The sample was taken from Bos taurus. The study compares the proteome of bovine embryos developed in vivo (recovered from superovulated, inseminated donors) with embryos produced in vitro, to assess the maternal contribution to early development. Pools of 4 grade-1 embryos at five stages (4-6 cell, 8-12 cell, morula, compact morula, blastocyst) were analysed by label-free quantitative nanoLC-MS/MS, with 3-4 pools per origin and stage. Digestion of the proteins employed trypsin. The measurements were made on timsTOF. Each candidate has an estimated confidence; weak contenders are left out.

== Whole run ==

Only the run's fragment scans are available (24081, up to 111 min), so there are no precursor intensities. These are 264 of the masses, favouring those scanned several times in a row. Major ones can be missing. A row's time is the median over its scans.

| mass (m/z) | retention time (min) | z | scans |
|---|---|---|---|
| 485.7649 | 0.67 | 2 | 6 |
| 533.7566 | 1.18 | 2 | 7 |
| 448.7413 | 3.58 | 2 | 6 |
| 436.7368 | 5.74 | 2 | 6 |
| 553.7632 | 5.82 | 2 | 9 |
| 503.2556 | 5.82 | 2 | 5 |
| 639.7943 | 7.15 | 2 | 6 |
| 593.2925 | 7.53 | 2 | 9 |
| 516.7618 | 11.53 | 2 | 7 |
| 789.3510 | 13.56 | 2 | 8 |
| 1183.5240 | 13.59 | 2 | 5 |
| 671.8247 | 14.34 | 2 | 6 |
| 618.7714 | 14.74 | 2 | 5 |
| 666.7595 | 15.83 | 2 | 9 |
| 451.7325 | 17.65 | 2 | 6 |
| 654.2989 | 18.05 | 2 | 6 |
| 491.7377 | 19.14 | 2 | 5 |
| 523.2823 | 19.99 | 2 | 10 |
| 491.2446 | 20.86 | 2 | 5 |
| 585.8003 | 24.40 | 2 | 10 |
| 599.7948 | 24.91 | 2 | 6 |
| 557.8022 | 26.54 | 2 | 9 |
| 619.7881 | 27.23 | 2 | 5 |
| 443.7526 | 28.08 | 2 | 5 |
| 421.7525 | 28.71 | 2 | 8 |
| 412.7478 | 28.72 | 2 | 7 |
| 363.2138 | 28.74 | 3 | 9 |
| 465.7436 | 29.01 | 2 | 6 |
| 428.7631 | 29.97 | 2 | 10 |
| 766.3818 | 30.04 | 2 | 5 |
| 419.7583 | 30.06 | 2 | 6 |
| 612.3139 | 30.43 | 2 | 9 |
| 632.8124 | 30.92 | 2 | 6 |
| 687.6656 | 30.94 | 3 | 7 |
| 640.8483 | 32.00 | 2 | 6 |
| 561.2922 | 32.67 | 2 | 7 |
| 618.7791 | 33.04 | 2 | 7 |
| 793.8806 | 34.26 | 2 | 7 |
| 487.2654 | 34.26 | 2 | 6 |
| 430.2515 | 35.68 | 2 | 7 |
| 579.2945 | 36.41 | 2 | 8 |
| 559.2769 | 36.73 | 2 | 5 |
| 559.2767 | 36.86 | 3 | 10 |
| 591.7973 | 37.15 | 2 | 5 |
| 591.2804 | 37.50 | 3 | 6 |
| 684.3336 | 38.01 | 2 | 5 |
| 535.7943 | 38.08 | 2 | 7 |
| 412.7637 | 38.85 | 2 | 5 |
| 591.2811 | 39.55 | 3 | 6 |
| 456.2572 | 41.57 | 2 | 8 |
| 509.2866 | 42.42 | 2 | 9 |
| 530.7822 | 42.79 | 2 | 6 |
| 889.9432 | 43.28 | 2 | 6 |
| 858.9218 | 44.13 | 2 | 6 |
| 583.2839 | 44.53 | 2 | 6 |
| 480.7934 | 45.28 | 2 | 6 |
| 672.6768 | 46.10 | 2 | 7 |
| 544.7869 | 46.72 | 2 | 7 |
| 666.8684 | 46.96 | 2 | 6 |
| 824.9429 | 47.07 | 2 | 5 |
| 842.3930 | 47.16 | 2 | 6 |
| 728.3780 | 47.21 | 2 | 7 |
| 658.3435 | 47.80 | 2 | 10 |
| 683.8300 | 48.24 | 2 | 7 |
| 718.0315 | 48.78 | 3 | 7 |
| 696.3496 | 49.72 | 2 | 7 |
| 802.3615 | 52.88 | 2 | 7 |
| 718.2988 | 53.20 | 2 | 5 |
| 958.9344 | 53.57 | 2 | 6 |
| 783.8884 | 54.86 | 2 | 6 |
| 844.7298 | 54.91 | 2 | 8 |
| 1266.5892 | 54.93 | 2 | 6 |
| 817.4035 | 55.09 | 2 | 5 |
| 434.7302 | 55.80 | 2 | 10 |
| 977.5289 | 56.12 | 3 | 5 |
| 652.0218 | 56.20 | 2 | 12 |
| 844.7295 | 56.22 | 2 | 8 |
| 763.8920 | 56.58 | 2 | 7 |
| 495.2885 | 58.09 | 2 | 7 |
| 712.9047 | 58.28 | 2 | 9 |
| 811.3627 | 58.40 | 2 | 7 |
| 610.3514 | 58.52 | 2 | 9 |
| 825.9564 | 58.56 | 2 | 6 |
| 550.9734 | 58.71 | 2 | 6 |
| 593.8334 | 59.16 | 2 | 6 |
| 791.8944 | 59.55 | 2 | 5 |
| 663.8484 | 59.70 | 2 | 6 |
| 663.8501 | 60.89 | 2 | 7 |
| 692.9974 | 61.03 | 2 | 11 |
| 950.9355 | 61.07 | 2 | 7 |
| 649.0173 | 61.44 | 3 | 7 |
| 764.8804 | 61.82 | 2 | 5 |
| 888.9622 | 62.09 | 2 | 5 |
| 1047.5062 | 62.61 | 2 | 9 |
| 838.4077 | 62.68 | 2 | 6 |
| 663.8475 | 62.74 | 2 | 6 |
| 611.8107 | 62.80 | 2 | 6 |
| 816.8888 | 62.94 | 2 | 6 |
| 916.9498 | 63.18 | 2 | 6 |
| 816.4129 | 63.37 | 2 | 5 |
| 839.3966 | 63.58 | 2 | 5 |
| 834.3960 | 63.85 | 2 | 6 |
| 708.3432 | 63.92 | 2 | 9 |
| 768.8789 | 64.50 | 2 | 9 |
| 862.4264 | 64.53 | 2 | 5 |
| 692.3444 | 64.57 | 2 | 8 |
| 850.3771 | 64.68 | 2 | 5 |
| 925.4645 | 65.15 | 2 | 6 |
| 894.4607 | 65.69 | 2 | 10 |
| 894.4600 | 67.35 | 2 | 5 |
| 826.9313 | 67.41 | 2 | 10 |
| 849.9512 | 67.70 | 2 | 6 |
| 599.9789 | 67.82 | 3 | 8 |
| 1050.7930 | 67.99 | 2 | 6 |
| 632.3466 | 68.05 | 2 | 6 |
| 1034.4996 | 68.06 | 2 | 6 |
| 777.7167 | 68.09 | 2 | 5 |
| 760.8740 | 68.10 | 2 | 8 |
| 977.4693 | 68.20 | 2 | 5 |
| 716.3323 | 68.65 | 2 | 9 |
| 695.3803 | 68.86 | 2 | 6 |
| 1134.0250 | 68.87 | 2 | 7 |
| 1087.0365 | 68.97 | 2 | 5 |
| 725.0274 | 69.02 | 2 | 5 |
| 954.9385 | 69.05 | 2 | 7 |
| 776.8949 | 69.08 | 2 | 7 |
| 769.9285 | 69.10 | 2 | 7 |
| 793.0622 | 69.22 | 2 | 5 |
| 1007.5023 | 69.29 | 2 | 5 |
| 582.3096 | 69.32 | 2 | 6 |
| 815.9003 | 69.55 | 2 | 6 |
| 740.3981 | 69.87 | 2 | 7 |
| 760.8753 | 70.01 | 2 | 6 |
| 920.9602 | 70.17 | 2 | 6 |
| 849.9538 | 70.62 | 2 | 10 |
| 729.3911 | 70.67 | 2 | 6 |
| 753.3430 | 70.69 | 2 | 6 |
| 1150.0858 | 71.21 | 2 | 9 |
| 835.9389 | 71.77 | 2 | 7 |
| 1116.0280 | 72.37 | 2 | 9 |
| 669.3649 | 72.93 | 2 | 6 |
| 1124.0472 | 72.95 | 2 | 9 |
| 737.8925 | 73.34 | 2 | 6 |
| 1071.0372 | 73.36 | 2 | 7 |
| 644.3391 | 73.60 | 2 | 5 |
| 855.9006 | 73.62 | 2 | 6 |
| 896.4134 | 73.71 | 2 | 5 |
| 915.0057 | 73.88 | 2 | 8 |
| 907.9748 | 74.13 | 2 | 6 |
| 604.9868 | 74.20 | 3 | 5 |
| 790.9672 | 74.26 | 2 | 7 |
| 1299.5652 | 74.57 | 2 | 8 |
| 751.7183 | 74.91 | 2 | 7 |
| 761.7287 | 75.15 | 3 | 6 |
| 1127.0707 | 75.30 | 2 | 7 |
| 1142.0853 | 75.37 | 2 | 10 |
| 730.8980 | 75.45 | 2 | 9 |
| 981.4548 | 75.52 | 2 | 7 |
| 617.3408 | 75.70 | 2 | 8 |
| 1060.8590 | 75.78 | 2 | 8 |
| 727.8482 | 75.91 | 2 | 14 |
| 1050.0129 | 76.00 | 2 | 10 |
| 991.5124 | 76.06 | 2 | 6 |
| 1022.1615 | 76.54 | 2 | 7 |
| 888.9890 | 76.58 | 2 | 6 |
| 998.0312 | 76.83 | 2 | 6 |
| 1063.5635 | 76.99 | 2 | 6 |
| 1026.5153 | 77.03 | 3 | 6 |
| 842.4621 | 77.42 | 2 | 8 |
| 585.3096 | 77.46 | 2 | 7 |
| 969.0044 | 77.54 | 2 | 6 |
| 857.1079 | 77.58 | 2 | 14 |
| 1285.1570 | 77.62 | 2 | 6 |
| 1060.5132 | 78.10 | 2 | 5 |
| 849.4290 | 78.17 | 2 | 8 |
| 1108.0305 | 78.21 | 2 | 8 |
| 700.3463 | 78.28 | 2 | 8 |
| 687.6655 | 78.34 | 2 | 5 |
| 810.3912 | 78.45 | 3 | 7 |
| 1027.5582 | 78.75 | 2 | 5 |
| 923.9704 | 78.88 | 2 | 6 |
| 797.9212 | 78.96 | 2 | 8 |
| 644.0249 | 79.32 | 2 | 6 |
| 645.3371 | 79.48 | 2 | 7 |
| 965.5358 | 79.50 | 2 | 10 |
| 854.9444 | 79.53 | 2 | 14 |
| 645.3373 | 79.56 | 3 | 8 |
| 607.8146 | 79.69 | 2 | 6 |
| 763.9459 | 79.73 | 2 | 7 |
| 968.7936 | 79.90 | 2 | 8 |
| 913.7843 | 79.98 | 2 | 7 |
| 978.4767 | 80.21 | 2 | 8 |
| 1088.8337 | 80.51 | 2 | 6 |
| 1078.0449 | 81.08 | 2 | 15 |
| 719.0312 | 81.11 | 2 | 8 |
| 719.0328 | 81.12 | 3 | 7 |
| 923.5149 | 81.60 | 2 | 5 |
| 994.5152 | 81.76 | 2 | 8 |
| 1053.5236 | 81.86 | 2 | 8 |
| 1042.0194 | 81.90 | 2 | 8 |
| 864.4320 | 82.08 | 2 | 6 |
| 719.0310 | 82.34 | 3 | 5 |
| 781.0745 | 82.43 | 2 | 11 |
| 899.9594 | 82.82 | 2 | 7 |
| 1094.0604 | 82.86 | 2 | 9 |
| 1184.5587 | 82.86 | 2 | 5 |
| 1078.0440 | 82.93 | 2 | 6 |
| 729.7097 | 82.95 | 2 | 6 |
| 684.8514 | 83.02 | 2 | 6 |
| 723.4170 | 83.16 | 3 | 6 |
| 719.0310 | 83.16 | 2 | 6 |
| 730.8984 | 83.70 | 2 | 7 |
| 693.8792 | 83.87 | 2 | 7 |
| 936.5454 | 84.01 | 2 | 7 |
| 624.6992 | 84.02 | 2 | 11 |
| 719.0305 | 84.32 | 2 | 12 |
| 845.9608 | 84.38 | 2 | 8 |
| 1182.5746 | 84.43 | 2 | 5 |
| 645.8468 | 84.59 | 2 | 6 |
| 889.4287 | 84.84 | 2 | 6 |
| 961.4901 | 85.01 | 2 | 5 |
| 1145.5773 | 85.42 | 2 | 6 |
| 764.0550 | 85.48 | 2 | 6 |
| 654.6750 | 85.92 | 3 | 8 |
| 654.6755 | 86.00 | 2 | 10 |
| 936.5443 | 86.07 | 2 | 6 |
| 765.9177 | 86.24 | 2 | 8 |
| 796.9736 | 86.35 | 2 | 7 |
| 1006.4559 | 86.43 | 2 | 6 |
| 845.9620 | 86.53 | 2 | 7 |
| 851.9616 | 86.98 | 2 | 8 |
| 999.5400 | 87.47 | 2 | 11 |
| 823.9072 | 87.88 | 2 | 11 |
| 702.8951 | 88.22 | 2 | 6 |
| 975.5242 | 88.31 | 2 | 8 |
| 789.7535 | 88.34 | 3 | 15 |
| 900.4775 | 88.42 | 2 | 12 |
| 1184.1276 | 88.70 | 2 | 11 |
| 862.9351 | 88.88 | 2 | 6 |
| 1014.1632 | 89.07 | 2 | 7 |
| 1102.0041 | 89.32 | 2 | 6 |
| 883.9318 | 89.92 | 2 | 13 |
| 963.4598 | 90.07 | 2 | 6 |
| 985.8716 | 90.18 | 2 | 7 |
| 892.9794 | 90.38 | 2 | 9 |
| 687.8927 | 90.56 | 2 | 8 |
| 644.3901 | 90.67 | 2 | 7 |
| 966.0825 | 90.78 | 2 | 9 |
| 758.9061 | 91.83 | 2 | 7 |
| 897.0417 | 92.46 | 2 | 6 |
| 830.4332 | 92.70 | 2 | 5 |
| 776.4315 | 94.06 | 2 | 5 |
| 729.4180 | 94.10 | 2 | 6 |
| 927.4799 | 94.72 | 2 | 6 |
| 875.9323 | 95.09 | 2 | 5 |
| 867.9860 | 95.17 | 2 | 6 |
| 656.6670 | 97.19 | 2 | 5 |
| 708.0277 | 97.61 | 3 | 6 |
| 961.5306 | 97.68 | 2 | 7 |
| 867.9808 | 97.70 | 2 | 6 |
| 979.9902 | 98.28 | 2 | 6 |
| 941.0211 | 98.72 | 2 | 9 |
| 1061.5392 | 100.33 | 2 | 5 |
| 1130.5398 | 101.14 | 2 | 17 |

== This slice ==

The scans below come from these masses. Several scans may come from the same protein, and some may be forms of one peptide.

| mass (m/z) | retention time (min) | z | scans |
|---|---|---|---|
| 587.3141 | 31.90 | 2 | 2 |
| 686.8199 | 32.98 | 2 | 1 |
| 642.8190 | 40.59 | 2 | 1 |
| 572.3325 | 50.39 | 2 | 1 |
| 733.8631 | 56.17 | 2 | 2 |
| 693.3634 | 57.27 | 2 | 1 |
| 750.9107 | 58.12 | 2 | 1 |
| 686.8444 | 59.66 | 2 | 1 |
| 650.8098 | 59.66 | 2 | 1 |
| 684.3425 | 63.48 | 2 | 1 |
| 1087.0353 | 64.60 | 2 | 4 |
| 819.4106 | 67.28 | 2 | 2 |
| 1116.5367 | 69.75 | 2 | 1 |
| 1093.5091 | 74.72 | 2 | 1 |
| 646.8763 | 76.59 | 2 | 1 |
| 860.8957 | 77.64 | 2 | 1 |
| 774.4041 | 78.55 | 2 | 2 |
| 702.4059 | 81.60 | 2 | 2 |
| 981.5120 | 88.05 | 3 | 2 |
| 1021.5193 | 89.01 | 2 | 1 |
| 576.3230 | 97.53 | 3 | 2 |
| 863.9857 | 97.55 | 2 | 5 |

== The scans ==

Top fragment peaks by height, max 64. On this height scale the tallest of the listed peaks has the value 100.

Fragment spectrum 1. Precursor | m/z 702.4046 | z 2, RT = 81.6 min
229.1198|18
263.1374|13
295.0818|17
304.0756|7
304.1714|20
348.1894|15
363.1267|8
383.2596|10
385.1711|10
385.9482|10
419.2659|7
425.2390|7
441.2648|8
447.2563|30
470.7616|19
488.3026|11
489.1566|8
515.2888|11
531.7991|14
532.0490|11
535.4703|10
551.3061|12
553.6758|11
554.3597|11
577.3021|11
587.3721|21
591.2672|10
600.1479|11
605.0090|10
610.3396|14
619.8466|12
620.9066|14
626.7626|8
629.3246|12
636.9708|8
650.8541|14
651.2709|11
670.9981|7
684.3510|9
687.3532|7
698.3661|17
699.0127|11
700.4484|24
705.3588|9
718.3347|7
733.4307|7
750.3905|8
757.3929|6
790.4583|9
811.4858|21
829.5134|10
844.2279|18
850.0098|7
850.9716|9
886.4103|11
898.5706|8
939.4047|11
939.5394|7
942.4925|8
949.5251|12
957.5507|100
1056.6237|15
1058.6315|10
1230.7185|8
Explained peaks: 488.3026 is y4; 587.3721 is y5 +V; 700.4484 is y6 +L; 957.5507 is y8 +EQ; 1056.6237 is y9 +V; 610.3396 is y10++ +Y; 348.1894 is b3 +LAY; 447.2563 is b4 +V; 811.4858 is y7-NH3; 939.5394 is y8-H2O; 470.7616 is y8-NH3++; 441.2648 is LVVE internal
Plausible peptides:
1. LAYVEQLVVELK (99%)
Source protein: Golgin B1 (GOLGB1, A0AAA9SMB5)

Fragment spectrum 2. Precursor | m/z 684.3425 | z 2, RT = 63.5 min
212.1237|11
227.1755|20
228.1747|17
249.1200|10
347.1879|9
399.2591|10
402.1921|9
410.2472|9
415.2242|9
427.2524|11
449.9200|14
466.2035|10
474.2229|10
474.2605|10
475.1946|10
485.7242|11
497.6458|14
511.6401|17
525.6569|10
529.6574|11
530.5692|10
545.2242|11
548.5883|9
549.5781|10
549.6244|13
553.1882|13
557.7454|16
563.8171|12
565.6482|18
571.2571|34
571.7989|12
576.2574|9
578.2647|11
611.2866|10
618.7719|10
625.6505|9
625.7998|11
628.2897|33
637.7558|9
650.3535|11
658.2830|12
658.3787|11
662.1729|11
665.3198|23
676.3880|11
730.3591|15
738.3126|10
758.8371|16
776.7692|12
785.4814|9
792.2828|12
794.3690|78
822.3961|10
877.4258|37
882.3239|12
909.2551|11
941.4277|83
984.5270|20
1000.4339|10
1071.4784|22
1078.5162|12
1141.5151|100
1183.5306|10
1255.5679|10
Explained peaks: 665.3198 is y5; 794.3690 is y6 +E; 941.4277 is y7 +F; 1141.5151 is y9 +AE; 571.2571 is y9++; 227.1755 is b2 +IL; 427.2524 is b4 +AE; 399.2591 is a4
Plausible peptides:
1. ILAEFEM(ox)TLER (90%)
Source protein: SH3 domain binding protein 1 (SH3BP1, E1BH11)

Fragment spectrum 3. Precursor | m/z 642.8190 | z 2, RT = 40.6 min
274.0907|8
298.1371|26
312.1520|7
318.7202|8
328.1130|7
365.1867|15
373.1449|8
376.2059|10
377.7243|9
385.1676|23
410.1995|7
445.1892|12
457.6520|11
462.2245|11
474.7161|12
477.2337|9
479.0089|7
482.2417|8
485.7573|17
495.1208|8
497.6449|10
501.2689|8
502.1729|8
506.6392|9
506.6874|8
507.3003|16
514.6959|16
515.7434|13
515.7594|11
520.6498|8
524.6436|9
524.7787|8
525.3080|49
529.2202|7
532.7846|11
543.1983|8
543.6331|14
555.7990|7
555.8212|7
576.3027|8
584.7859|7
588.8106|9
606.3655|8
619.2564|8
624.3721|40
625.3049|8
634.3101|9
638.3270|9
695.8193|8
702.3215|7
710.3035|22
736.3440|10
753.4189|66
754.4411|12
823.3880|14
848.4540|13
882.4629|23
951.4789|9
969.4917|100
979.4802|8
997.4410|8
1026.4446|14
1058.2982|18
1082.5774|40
Explained peaks: 525.3080 is y4; 624.3721 is y5 +V; 753.4189 is y6 +E; 882.4629 is y7 +E; 969.4917 is y8 +S; 1082.5774 is y9 +L; 507.3003 is y4-H2O; 951.4789 is y8-H2O; 532.7846 is y9-H2O++; 576.3027 is y10-H2O++; 298.1371 is b3-H2O; 385.1676 is b4-H2O; 634.3101 is precursor-NH3++; 445.1892 is SEEV internal
Plausible peptides:
1. DSLSEEVQHLK (99%)
Source protein: Golgin B1 (GOLGB1, A0AAA9SMB5)

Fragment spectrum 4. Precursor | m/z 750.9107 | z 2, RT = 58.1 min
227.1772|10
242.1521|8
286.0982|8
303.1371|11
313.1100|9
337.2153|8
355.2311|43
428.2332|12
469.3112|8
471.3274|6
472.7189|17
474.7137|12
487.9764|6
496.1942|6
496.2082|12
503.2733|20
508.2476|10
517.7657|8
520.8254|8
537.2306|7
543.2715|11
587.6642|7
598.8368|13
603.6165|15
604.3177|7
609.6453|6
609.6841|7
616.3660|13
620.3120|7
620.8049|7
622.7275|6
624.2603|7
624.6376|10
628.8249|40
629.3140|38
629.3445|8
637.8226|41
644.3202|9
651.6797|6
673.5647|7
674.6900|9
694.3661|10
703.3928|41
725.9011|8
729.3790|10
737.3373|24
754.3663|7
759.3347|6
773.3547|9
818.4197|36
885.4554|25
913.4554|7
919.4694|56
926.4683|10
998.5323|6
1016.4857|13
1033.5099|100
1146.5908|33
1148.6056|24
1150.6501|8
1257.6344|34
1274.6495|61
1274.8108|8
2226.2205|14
Explained peaks: 503.2733 is y4; 616.3660 is y5 +L; 703.3928 is y6 +S; 818.4197 is y7 +D; 919.4694 is y8 +T; 1033.5099 is y9 +N; 1146.5908 is y10 +I; 1274.6495 is y11 +Q; 637.8226 is y11++; 694.3661 is y12++ +I; 227.1772 is b2 +II; 355.2311 is b3 +Q; 885.4554 is b8; 998.5323 is b9 +L; 1016.4857 is y9-NH3; 508.2476 is y9-H2O++; 1257.6344 is y11-NH3; 628.8249 is y11-H2O++; 629.3140 is y11-NH3++; 337.2153 is b3-H2O
Plausible peptides:
1. IIQINTDSLVQEK (99%)
Source protein: Dedicator of cytokinesis 11 (DOCK11, A0AAA9SFY1)

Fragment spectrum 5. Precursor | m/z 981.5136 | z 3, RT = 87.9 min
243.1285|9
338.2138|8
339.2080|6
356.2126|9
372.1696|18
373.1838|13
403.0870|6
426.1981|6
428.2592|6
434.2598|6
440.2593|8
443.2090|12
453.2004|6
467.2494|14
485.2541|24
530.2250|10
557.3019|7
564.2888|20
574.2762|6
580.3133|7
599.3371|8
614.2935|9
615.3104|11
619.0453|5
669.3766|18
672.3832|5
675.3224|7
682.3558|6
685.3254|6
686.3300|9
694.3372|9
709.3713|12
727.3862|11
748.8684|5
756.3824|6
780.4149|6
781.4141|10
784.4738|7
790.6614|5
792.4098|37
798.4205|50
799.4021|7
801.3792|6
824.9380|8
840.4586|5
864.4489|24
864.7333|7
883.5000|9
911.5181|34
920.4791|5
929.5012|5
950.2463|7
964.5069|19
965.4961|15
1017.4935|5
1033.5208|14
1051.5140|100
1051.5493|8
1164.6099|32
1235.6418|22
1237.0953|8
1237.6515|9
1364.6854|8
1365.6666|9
Explained peaks: nothing assigned
Plausible peptides: no confident match
Some peaks fit a peptide that may have been co-isolated: ELLELEALSTAVESTGTAK, 2+, precursor 981.51. Ions: 727.3862 is b6; 792.4098 is y8; 798.4205 is b7; 1164.6099 is y12; 1235.6418 is y13; 1364.6854 is y14

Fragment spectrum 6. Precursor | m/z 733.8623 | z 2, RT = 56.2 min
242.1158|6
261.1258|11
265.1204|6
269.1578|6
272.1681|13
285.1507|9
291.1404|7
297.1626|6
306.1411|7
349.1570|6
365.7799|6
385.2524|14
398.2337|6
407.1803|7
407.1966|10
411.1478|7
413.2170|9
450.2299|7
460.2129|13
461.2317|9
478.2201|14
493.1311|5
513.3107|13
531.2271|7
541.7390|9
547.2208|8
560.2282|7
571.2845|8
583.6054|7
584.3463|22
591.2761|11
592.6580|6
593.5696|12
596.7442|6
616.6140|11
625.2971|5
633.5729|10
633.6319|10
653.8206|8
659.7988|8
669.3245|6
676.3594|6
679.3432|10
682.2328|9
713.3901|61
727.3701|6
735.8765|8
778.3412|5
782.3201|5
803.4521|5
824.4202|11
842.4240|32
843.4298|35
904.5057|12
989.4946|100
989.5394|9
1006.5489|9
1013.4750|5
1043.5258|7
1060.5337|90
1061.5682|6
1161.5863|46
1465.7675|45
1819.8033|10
Explained peaks: 272.1681 is y2 +PR; 385.2524 is y3 +L; 513.3107 is y4 +Q; 584.3463 is y5 +A; 713.3901 is y6 +E; 842.4240 is y7 +E; 989.4946 is y8 +F; 1060.5337 is y9 +A; 1161.5863 is y10 +T; 306.1411 is b3 +AAY; 407.1966 is b4 +T; 478.2201 is b5 +A; 625.2971 is b6 +F; 824.4202 is y7-H2O; 1043.5258 is y9-NH3; 653.8206 is y11-H2O++; 460.2129 is b5-H2O; 450.2299 is a5
Plausible peptides:
1. AAYTAFEEAQLPR (99%)
Source protein: Coiled-coil domain-containing protein 124 (CCDC124, Q2TBV6)

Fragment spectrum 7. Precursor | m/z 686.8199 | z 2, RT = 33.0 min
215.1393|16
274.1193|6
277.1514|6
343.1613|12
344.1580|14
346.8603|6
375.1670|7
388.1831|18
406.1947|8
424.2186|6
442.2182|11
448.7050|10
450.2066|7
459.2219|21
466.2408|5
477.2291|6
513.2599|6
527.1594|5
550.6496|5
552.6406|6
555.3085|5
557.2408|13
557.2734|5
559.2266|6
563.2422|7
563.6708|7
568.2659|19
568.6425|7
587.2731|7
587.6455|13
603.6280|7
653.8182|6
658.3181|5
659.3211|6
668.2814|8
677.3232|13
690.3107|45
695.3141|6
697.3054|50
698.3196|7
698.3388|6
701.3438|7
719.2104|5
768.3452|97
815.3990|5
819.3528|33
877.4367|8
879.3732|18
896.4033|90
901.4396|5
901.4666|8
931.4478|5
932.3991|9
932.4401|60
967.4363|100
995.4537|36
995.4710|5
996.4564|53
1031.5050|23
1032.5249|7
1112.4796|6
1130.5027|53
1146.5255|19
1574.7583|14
Explained peaks: 568.2659 is y4; 697.3054 is y5 +E; 768.3452 is y6 +A; 896.4033 is y7 +Q; 448.7050 is y7++; 967.4363 is y8 +A; 1130.5027 is y9 +Y; 406.1947 is b3 +ELY; 477.2291 is b4 +A; 879.3732 is y7-NH3; 1112.4796 is y9-H2O; 557.2408 is y9-NH3++; 388.1831 is b3-H2O; 459.2219 is b4-H2O; 587.2731 is b5-H2O; 658.3181 is b6-H2O; 215.1393 is a2; 277.1514 is LY internal
Plausible peptides:
1. ELYAQAEETYR (99%)
Source protein: Tetratricopeptide repeat domain 19 (TTC19, A0AAA9SNM2)

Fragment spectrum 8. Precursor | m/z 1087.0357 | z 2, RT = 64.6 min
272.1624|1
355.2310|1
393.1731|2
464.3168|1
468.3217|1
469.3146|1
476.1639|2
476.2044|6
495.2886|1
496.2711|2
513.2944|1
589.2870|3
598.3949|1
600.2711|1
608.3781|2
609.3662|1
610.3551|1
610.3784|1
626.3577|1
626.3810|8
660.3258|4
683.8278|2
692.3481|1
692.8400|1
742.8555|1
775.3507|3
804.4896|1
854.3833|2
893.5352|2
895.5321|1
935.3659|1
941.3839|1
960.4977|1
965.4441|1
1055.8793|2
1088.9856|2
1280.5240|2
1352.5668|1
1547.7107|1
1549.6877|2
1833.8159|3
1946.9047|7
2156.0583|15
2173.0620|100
Explained peaks: 476.2044 is y4; 589.2870 is y5 +I; 660.3258 is y6 +A; 775.3507 is y7 +D; 1280.5240 is y11; 1833.8159 is y17; 1946.9047 is y18 +L; 468.3217 is b4; 626.3810 is b6 +GT; 893.5352 is b9 +PVA; 965.4441 is y18-NH3++; 608.3781 is b6-H2O; 804.4896 is b8-H2O; 2173.0620 is precursor; 355.2310 is LLQ internal
Plausible peptides:
1. ILLQGTPVAQM(ox)TEDAIDGER (90%)
Source protein: Complement C3 (C3, Q2UVX4)

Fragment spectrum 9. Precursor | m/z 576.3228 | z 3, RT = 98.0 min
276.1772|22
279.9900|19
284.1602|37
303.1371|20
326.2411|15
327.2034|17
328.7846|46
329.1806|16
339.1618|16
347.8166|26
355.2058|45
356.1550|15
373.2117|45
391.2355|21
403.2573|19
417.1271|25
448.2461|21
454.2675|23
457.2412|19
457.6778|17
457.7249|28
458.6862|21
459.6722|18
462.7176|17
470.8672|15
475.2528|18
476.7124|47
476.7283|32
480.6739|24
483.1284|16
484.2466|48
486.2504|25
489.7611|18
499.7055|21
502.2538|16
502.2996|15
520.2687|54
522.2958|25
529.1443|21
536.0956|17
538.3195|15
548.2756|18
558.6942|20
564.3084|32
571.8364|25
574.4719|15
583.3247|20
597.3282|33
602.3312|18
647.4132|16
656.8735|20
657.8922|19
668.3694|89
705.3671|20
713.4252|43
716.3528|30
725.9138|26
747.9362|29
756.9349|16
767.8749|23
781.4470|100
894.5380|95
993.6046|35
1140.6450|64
Explained peaks: 484.2466 is y4; 597.3282 is y5 +L; 668.3694 is y6 +A; 781.4470 is y7 +I; 391.2355 is y7++; 894.5380 is y8 +L; 993.6046 is y9 +V; 656.8735 is y12++ +TAF; 713.4252 is y13++ +L; 756.9349 is y14++ +S; 329.1806 is y3-H2O; 747.9362 is y14-H2O++; 716.3528 is b7-H2O; 326.2411 is VLI internal
Plausible peptides:
1. DVSLTAFVLIALHEAK (99%)
Source protein: Complement C3 (C3, Q2UVX4)

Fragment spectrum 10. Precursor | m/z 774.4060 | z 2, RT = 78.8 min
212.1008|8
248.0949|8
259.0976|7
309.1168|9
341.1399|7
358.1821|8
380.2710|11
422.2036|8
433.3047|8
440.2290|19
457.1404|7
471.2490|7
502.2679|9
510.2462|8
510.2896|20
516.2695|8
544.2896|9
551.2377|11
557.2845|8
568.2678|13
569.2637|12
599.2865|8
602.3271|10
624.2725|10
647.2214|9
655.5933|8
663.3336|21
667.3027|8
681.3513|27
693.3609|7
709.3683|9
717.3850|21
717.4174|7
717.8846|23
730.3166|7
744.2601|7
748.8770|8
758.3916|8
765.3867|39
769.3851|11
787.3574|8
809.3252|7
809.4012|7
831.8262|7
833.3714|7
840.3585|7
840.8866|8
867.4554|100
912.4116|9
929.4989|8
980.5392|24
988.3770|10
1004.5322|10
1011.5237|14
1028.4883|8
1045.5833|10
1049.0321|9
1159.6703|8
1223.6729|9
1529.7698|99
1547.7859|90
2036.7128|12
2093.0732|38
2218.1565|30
Explained peaks: 510.2896 is y4; 867.4554 is y7 +PM(ox)L; 980.5392 is y8 +L; 717.3850 is y12++; 212.1008 is b2 +NP; 568.2678 is b5 +NLE; 681.3513 is b6 +L; 1045.5833 is y9-CH4SO; 309.1168 is b3-NH3; 422.2036 is b4-NH3; 551.2377 is b5-NH3; 663.3336 is b6-H2O; 717.8846 is y12++ iso1
Plausible peptides:
1. NPNLELPM(ox)LLSYK (90%)
Source protein: Phospholipid-transporting ATPase (ATP11C, F1N3G6)

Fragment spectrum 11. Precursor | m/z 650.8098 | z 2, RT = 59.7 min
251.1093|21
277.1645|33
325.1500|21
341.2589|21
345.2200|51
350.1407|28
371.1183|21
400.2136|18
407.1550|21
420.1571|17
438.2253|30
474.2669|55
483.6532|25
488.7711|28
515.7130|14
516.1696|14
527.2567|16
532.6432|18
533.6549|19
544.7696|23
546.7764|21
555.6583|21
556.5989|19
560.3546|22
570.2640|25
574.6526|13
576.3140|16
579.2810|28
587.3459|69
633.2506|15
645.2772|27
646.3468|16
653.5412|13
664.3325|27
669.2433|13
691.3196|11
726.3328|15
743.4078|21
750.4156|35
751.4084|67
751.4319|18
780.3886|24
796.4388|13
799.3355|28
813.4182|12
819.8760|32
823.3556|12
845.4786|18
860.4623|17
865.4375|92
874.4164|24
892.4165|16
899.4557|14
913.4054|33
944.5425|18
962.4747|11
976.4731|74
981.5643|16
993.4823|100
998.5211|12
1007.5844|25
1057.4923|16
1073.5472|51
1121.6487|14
Explained peaks: 345.2200 is y3 +GLR; 474.2669 is y4 +E; 587.3459 is y5 +L; 750.4156 is y6 +Y; 865.4375 is y7 +D; 993.4823 is y8 +Q; 976.4731 is y8-NH3; 570.2640 is y9-NH3++; 407.1550 is YQD internal
Plausible peptides:
1. GSYQDYLEGLR (99%)
Source protein: Myosin light chain 6B (MYL6B, Q148H2)

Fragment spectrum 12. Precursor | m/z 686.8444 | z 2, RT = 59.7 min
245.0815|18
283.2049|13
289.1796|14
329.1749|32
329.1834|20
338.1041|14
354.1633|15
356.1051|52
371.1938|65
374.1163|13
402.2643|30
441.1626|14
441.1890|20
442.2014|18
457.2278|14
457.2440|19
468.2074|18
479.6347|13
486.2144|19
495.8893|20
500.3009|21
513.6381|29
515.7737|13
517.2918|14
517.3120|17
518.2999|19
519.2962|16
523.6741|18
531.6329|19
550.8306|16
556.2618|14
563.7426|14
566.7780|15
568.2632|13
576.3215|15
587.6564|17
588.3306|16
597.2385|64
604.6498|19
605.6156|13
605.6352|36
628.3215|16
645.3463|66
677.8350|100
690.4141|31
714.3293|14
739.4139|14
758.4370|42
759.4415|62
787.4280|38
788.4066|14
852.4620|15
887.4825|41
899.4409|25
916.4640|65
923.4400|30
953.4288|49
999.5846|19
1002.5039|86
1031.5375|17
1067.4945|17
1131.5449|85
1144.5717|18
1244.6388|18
Explained peaks: 289.1796 is y3 +AAK; 402.2643 is y4 +L; 517.2918 is y5 +D; 645.3463 is y6 +Q; 758.4370 is y7 +L; 887.4825 is y8 +E; 1002.5039 is y9 +D; 1131.5449 is y10 +E; 1244.6388 is y11 +L; 371.1938 is b3 +QLE; 486.2144 is b4 +D; 628.3215 is y6-NH3; 354.1633 is b3-NH3; 468.2074 is b4-H2O; 597.2385 is b5-H2O; 953.4288 is b8-H2O; 1067.4945 is b9-NH3; 677.8350 is precursor-H2O++; 356.1051 is EDE-H2O internal; 374.1163 is EDE internal
Plausible peptides:
1. QLEDELQDLAAK (99%)
Source protein: Serine/threonine-protein kinase MRCK beta (CDC42BPB, E1BP72)

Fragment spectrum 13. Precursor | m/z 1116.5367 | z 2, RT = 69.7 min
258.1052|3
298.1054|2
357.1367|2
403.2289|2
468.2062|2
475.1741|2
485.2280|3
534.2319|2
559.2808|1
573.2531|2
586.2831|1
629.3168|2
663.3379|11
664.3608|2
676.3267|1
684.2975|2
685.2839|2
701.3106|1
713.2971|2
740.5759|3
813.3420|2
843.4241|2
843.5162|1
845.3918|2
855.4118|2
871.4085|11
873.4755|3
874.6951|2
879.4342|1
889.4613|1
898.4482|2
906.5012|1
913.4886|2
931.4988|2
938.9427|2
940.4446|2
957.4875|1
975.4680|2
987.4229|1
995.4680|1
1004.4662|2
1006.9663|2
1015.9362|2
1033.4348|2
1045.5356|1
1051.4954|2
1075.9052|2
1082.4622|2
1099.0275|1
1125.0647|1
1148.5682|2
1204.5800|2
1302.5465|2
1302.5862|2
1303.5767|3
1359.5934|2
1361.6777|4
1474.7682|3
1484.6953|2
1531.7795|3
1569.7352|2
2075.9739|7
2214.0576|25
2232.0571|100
Explained peaks: 403.2289 is y3 +LDR; 663.3379 is y5 +PY; 873.4755 is y7 +PL; 1045.5356 is y9 +DG; 1361.6777 is y12 +SQT; 1474.7682 is y13 +L; 1531.7795 is y14 +G; 938.9427 is y17++ +ETD; 2075.9739 is y19 +AQ; 485.2280 is b5; 586.2831 is b6 +T; 701.3106 is b7 +D; 871.4085 is b9 +GL; 1302.5862 is b13; 1359.5934 is b14 +G; 1569.7352 is b16 +PL; 913.4886 is y8-NH3; 629.3168 is y11-NH3++; 468.2062 is b5-NH3; 940.4446 is b10-H2O; 843.4241 is a9
Plausible peptides:
1. GVAQETDGLSQTDGPLPYLDR (99%)
Source protein: Phospholipid-transporting ATPase (ATP11C, F1N3G6)

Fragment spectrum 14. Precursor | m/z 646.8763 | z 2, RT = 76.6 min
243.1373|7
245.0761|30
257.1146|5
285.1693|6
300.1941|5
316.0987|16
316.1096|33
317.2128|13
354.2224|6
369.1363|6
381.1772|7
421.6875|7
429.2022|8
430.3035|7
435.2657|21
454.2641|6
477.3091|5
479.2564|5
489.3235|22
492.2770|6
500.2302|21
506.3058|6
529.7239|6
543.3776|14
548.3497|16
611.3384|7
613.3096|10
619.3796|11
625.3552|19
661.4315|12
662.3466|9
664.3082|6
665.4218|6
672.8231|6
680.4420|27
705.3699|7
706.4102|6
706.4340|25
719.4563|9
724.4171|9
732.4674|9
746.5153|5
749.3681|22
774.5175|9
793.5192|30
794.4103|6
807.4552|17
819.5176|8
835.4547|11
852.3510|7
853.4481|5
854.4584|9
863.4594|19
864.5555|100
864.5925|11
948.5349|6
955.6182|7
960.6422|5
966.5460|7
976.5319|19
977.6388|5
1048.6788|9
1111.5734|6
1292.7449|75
Explained peaks: 317.2128 is y3 +LGK; 430.3035 is y4 +I; 543.3776 is y5 +L; 680.4420 is y6 +H; 793.5192 is y7 +L; 864.5555 is y8 +A; 977.6388 is y9 +I; 489.3235 is y9++; 1048.6788 is y10 +A; 245.0761 is b2 +DE; 316.1096 is b3 +A; 429.2022 is b4 +I; 500.2302 is b5 +A; 613.3096 is b6 +L; 863.4594 is b8 +HL; 976.5319 is b9 +I; 300.1941 is y3-NH3; 835.4547 is a8; 948.5349 is a9; 1292.7449 is precursor; 435.2657 is IALH internal; 477.3091 is LHLI internal
Plausible peptides:
1. DEAIALHLILGK (99%)
Source protein: HEAT repeat-containing protein 1 (HEATR1, F1MDU9)

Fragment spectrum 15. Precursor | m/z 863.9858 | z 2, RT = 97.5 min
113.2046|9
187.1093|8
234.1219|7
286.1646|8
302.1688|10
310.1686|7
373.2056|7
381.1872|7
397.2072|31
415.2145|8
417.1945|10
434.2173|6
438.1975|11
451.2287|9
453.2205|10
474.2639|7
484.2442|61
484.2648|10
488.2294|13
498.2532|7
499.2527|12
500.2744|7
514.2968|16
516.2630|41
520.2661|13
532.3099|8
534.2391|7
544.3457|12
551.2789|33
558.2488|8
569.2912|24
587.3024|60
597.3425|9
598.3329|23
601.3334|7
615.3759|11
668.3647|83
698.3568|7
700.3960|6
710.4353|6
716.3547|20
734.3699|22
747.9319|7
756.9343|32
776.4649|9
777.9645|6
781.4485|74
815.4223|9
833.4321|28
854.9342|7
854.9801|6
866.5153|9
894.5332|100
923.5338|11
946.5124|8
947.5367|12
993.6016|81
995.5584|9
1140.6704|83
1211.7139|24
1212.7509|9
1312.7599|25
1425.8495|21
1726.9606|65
The same neutral mass as scan 9, in a different charge state and at about the same time. Shared peaks include that scan's y4, y5, y6, y7, y8, y9 and y14++.
Explained peaks: 484.2442 is y4; 597.3425 is y5 +L; 668.3647 is y6 +A; 781.4485 is y7 +I; 894.5332 is y8 +L; 993.6016 is y9 +V; 1140.6704 is y10 +F; 1211.7139 is y11 +A; 1312.7599 is y12 +T; 1425.8495 is y13 +L; 756.9343 is y14++ +S; 415.2145 is b4; 516.2630 is b5 +T; 587.3024 is b6 +A; 734.3699 is b7 +F; 833.4321 is b8 +V; 946.5124 is b9 +L; 747.9319 is y14-H2O++; 397.2072 is b4-H2O; 498.2532 is b5-H2O; 569.2912 is b6-H2O; 716.3547 is b7-H2O; 815.4223 is b8-H2O; 187.1093 is a2; 854.9801 is precursor-H2O++; 1726.9606 is precursor; 302.1688 is SLT internal; 373.2056 is SLTA internal; 451.2287 is ALHE internal
Plausible peptides:
1. DVSLTAFVLIALHEAK (99%)
Source protein: Complement C3 (C3, Q2UVX4)

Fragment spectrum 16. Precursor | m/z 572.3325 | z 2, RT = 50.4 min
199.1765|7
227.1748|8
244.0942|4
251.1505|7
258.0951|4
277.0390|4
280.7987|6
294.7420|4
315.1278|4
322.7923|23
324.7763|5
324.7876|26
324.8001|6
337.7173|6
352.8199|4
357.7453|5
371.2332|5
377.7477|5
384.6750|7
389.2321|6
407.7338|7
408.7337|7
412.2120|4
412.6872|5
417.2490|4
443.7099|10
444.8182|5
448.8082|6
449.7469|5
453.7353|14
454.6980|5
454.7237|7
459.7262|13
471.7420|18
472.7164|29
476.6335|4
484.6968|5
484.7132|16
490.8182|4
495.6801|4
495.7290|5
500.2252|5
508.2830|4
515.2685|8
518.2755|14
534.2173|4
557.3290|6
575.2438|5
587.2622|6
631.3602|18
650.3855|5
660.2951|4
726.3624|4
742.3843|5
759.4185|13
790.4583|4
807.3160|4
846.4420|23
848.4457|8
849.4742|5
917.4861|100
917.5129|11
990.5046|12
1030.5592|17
Explained peaks: 389.2321 is y3 +EIK; 518.2755 is y4 +E; 631.3602 is y5 +L; 759.4185 is y6 +Q; 846.4420 is y7 +S; 917.4861 is y8 +A; 1030.5592 is y9 +L; 227.1748 is b2 +LL; 371.2332 is y3-H2O; 742.3843 is y6-NH3; 199.1765 is a2
Plausible peptides:
1. LLASQLEEIK (99%)
Source protein: Leucine zipper protein 1 (A0AAA9S794)

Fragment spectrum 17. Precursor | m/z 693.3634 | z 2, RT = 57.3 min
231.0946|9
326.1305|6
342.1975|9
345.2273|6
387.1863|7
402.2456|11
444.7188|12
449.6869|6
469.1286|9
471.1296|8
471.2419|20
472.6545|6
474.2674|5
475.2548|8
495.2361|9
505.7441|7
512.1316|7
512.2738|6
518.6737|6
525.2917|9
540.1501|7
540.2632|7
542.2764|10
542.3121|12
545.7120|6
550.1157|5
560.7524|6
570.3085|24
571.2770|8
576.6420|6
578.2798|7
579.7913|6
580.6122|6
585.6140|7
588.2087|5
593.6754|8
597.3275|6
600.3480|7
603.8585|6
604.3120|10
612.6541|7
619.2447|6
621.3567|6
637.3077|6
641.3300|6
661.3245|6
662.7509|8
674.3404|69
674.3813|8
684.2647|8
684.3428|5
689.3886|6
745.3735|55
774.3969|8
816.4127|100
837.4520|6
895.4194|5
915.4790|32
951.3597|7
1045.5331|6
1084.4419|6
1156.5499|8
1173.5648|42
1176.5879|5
Explained peaks: 345.2273 is y3 +GLR; 474.2674 is y4 +E; 674.3404 is y6 +AE; 745.3735 is y7 +A; 816.4127 is y8 +A; 915.4790 is y9 +V; 1173.5648 is y11 +EE; 342.1975 is b3 +VLE; 471.2419 is b4 +E; 570.3085 is b5 +V; 1156.5499 is y11-NH3; 578.2798 is y11-H2O++; 542.3121 is a5
Plausible peptides:
1. VLEEVAAAEEGLR (99%)
Source protein: non-specific serine/threonine protein kinase (DAPK3, A7MB69)

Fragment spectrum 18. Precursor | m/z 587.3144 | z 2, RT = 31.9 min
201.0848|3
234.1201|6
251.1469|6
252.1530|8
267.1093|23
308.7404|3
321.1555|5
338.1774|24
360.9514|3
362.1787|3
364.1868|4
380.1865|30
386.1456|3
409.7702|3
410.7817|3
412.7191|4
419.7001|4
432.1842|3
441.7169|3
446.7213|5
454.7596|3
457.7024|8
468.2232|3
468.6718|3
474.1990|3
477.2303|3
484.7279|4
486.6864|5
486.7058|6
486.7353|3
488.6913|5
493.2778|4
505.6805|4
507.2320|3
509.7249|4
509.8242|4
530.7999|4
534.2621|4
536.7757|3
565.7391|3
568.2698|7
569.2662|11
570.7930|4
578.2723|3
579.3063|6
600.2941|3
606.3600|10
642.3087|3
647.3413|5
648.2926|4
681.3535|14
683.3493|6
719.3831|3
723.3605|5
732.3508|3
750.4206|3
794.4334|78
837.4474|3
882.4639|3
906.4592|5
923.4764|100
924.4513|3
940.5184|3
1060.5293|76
Explained peaks: 338.1774 is y2 +YR; 568.2698 is y4 +TE; 681.3535 is y5 +L; 794.4334 is y6 +L; 923.4764 is y7 +E; 1060.5293 is y8 +H; 251.1469 is b2 +LH; 380.1865 is b3 +E; 493.2778 is b4 +L; 606.3600 is b5 +L; 321.1555 is y2-NH3; 906.4592 is y7-NH3; 362.1787 is b3-H2O
Plausible peptides:
1. LHELLTEYR (99%)
Source protein: Phospholipid-transporting ATPase (ATP11C, F1N3G6)

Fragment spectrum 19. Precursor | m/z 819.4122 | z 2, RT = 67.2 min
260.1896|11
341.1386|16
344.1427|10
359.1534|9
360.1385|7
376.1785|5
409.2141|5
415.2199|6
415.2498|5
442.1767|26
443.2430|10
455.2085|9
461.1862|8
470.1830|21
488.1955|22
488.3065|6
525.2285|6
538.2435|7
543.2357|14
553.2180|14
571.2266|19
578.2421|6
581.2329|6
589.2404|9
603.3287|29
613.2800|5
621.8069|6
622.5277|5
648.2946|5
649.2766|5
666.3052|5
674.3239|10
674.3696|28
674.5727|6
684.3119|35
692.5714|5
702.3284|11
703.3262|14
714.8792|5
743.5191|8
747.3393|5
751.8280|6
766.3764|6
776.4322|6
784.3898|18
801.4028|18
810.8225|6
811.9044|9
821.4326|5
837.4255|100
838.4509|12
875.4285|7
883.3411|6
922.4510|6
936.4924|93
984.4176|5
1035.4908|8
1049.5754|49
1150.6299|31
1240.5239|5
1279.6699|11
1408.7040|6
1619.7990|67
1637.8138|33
Explained peaks: 488.3065 is y4; 603.3287 is y5 +D; 674.3696 is y6 +A; 837.4255 is y7 +Y; 936.4924 is y8 +V; 1049.5754 is y9 +I; 1150.6299 is y10 +T; 1279.6699 is y11 +E; 1408.7040 is y12 +E; 359.1534 is b4; 488.1955 is b5 +E; 589.2404 is b6 +T; 702.3284 is b7 +I; 801.4028 is b8 +V; 1035.4908 is b10 +YA; 341.1386 is b4-H2O; 470.1830 is b5-H2O; 571.2266 is b6-H2O; 684.3119 is b7-H2O; 1637.8138 is precursor; 344.1427 is DID internal; 360.1385 is TEE internal; 461.1862 is TEET internal
Plausible peptides:
1. AGTEETIVYADIDLK (99%)
Source protein: Omega-amidase NIT2 (NIT2, Q2T9R6)

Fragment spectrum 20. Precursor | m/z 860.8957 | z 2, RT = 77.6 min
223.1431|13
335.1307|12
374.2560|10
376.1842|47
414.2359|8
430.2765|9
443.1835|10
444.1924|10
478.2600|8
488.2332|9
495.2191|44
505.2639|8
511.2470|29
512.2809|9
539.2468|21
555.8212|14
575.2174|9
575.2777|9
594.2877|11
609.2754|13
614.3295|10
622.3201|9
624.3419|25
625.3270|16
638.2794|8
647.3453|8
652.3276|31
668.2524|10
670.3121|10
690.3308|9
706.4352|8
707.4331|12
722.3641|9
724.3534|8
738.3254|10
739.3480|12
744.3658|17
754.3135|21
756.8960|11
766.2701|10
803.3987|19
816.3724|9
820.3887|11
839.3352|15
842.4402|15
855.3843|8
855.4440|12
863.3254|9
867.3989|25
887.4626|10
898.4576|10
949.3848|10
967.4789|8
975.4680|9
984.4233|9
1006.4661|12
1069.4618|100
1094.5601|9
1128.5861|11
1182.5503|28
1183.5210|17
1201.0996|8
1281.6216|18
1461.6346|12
Explained peaks: 495.2191 is y4; 594.2877 is y5 +V; 754.3135 is y6 +C(cam); 867.3989 is y7 +L; 1069.4618 is y9 +SD; 1182.5503 is y10 +L; 376.1842 is b3 +FLD; 539.2468 is b4 +Y; 652.3276 is b5 +L; 739.3480 is b6 +S; 967.4789 is b8 +DL; 803.3987 is y7-CH4SO; 505.2639 is LDYL internal
Plausible peptides:
1. FLDYLSDLC(cam)VSM(ox)NK (99%)
Source protein: Inositol 1,4,5-trisphosphate-gated calcium channel ITPR1 (ITPR1, Q9TU34)

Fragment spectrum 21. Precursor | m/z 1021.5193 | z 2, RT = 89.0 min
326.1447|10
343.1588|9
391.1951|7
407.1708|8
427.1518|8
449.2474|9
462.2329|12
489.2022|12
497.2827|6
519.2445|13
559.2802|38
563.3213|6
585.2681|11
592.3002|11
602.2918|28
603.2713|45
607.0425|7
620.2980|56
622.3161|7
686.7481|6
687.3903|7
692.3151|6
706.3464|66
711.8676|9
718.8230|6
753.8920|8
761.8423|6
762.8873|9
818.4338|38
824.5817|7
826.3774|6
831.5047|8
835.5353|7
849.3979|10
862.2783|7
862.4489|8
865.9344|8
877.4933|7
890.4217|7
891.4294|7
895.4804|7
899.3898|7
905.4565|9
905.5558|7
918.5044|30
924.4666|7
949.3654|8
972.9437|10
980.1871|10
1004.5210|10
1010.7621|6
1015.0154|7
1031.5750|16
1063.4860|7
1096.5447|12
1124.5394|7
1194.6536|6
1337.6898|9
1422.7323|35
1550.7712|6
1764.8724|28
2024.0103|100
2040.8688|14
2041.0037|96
Explained peaks: 559.2802 is y5; 706.3464 is y6 +F; 918.5044 is y8 +VI; 1031.5750 is y9 +L; 1194.6536 is y10 +Y; 1422.7323 is y12 +PM; 711.8676 is y12++; 391.1951 is b3 +YIN; 462.2329 is b4 +A; 519.2445 is b5 +G; 620.2980 is b6 +T; 1124.5394 is b10; 753.8920 is y13-NH3++; 602.2918 is b6-H2O; 603.2713 is b6-NH3; 1096.5447 is a10
Plausible peptides:
1. YINAGTPMYLVIFPEGTR (90%)
Source protein: 1-acylglycerol-3-phosphate O-acyltransferase 5 (AGPAT5, A0A3S5ZPU2)

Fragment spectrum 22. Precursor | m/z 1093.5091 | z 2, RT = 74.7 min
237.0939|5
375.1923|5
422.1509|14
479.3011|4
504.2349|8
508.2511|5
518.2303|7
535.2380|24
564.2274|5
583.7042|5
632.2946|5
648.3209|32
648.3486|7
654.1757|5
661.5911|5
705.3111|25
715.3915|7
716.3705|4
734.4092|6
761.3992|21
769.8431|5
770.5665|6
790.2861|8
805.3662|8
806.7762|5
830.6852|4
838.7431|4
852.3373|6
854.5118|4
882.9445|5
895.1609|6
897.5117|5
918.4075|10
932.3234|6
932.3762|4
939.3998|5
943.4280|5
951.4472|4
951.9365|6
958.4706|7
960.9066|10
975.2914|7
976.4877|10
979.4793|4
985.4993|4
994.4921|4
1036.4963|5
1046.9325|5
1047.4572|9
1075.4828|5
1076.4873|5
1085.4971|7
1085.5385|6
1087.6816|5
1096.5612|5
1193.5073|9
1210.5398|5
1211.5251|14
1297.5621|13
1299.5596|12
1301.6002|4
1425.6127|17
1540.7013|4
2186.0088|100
Explained peaks: 375.1923 is y3 +AER; 504.2349 is y4 +E; 705.3111 is y6 +SN; 918.4075 is y8 +NV; 1047.4572 is y9 +E; 1210.5398 is y10 +Y; 1297.5621 is y11 +S; 1425.6127 is y12 +Q; 769.8431 is y13++ +L; 882.9445 is y15++ +IL; 422.1509 is b3 +EYE; 535.2380 is b4 +I; 648.3209 is b5 +L; 761.3992 is b6 +L; 976.4877 is b8 +QS; 1193.5073 is y10-NH3; 958.4706 is b8-H2O; 2186.0088 is precursor
Plausible peptides:
1. EYEILLQSYENVSNEAER (99%)
Source protein: Golgin B1 (GOLGB1, A0AAA9SMB5)

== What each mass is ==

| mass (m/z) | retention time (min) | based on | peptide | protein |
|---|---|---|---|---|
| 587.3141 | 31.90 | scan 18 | LHELLTEYR | ATP11C |
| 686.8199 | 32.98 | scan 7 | ELYAQAEETYR | TTC19 |
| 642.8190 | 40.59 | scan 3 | DSLSEEVQHLK | GOLGB1 |
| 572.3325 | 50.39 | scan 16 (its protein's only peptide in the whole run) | LLASQLEEIK | Leucine zipper protein 1 (A0AAA9S794) (rests on one peptide) |
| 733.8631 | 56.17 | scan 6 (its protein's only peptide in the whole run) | AAYTAFEEAQLPR | CCDC124 (rests on one peptide) |
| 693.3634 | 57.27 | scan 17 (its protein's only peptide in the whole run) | VLEEVAAAEEGLR | DAPK3 (rests on one peptide) |
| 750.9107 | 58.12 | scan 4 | IIQINTDSLVQEK | DOCK11 |
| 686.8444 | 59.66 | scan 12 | QLEDELQDLAAK | CDC42BPB |
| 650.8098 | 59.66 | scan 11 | GSYQDYLEGLR | MYL6B |
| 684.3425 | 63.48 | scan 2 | ILAEFEM(ox)TLER | SH3BP1 |
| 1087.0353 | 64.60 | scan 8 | ILLQGTPVAQM(ox)TEDAIDGER | C3 |
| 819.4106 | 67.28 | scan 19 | AGTEETIVYADIDLK | NIT2 |
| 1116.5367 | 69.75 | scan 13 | GVAQETDGLSQTDGPLPYLDR | ATP11C |
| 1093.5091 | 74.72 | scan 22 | EYEILLQSYENVSNEAER | GOLGB1 |
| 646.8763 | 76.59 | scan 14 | DEAIALHLILGK | HEATR1 |
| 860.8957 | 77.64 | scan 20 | FLDYLSDLC(cam)VSM(ox)NK | ITPR1 |
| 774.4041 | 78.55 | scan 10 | NPNLELPM(ox)LLSYK | ATP11C |
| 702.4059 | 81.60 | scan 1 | LAYVEQLVVELK | GOLGB1 |
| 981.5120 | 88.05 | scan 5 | not assigned | - |
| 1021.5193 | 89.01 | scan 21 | YINAGTPMYLVIFPEGTR | AGPAT5 |
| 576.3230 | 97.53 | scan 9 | DVSLTAFVLIALHEAK | C3 |
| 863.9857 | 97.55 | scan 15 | DVSLTAFVLIALHEAK | C3 |

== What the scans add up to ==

- Scans 1, 3 and 22: 3 peptides of Golgin B1 (GOLGB1, A0AAA9SMB5). These scans cover residues 53-64, 1624-1641 and 1760-1770 of its 3273 residues.
- Scans 8, 9 and 15: 2 peptides of Complement C3 (C3, Q2UVX4). These scans cover residues 979-998 and 1139-1154 of its 1661 residues.
- Scans 10, 13 and 18: 3 peptides of Phospholipid-transporting ATPase (ATP11C, F1N3G6). These scans cover residues 436-456, 718-726 and 1100-1112 of its 1119 residues.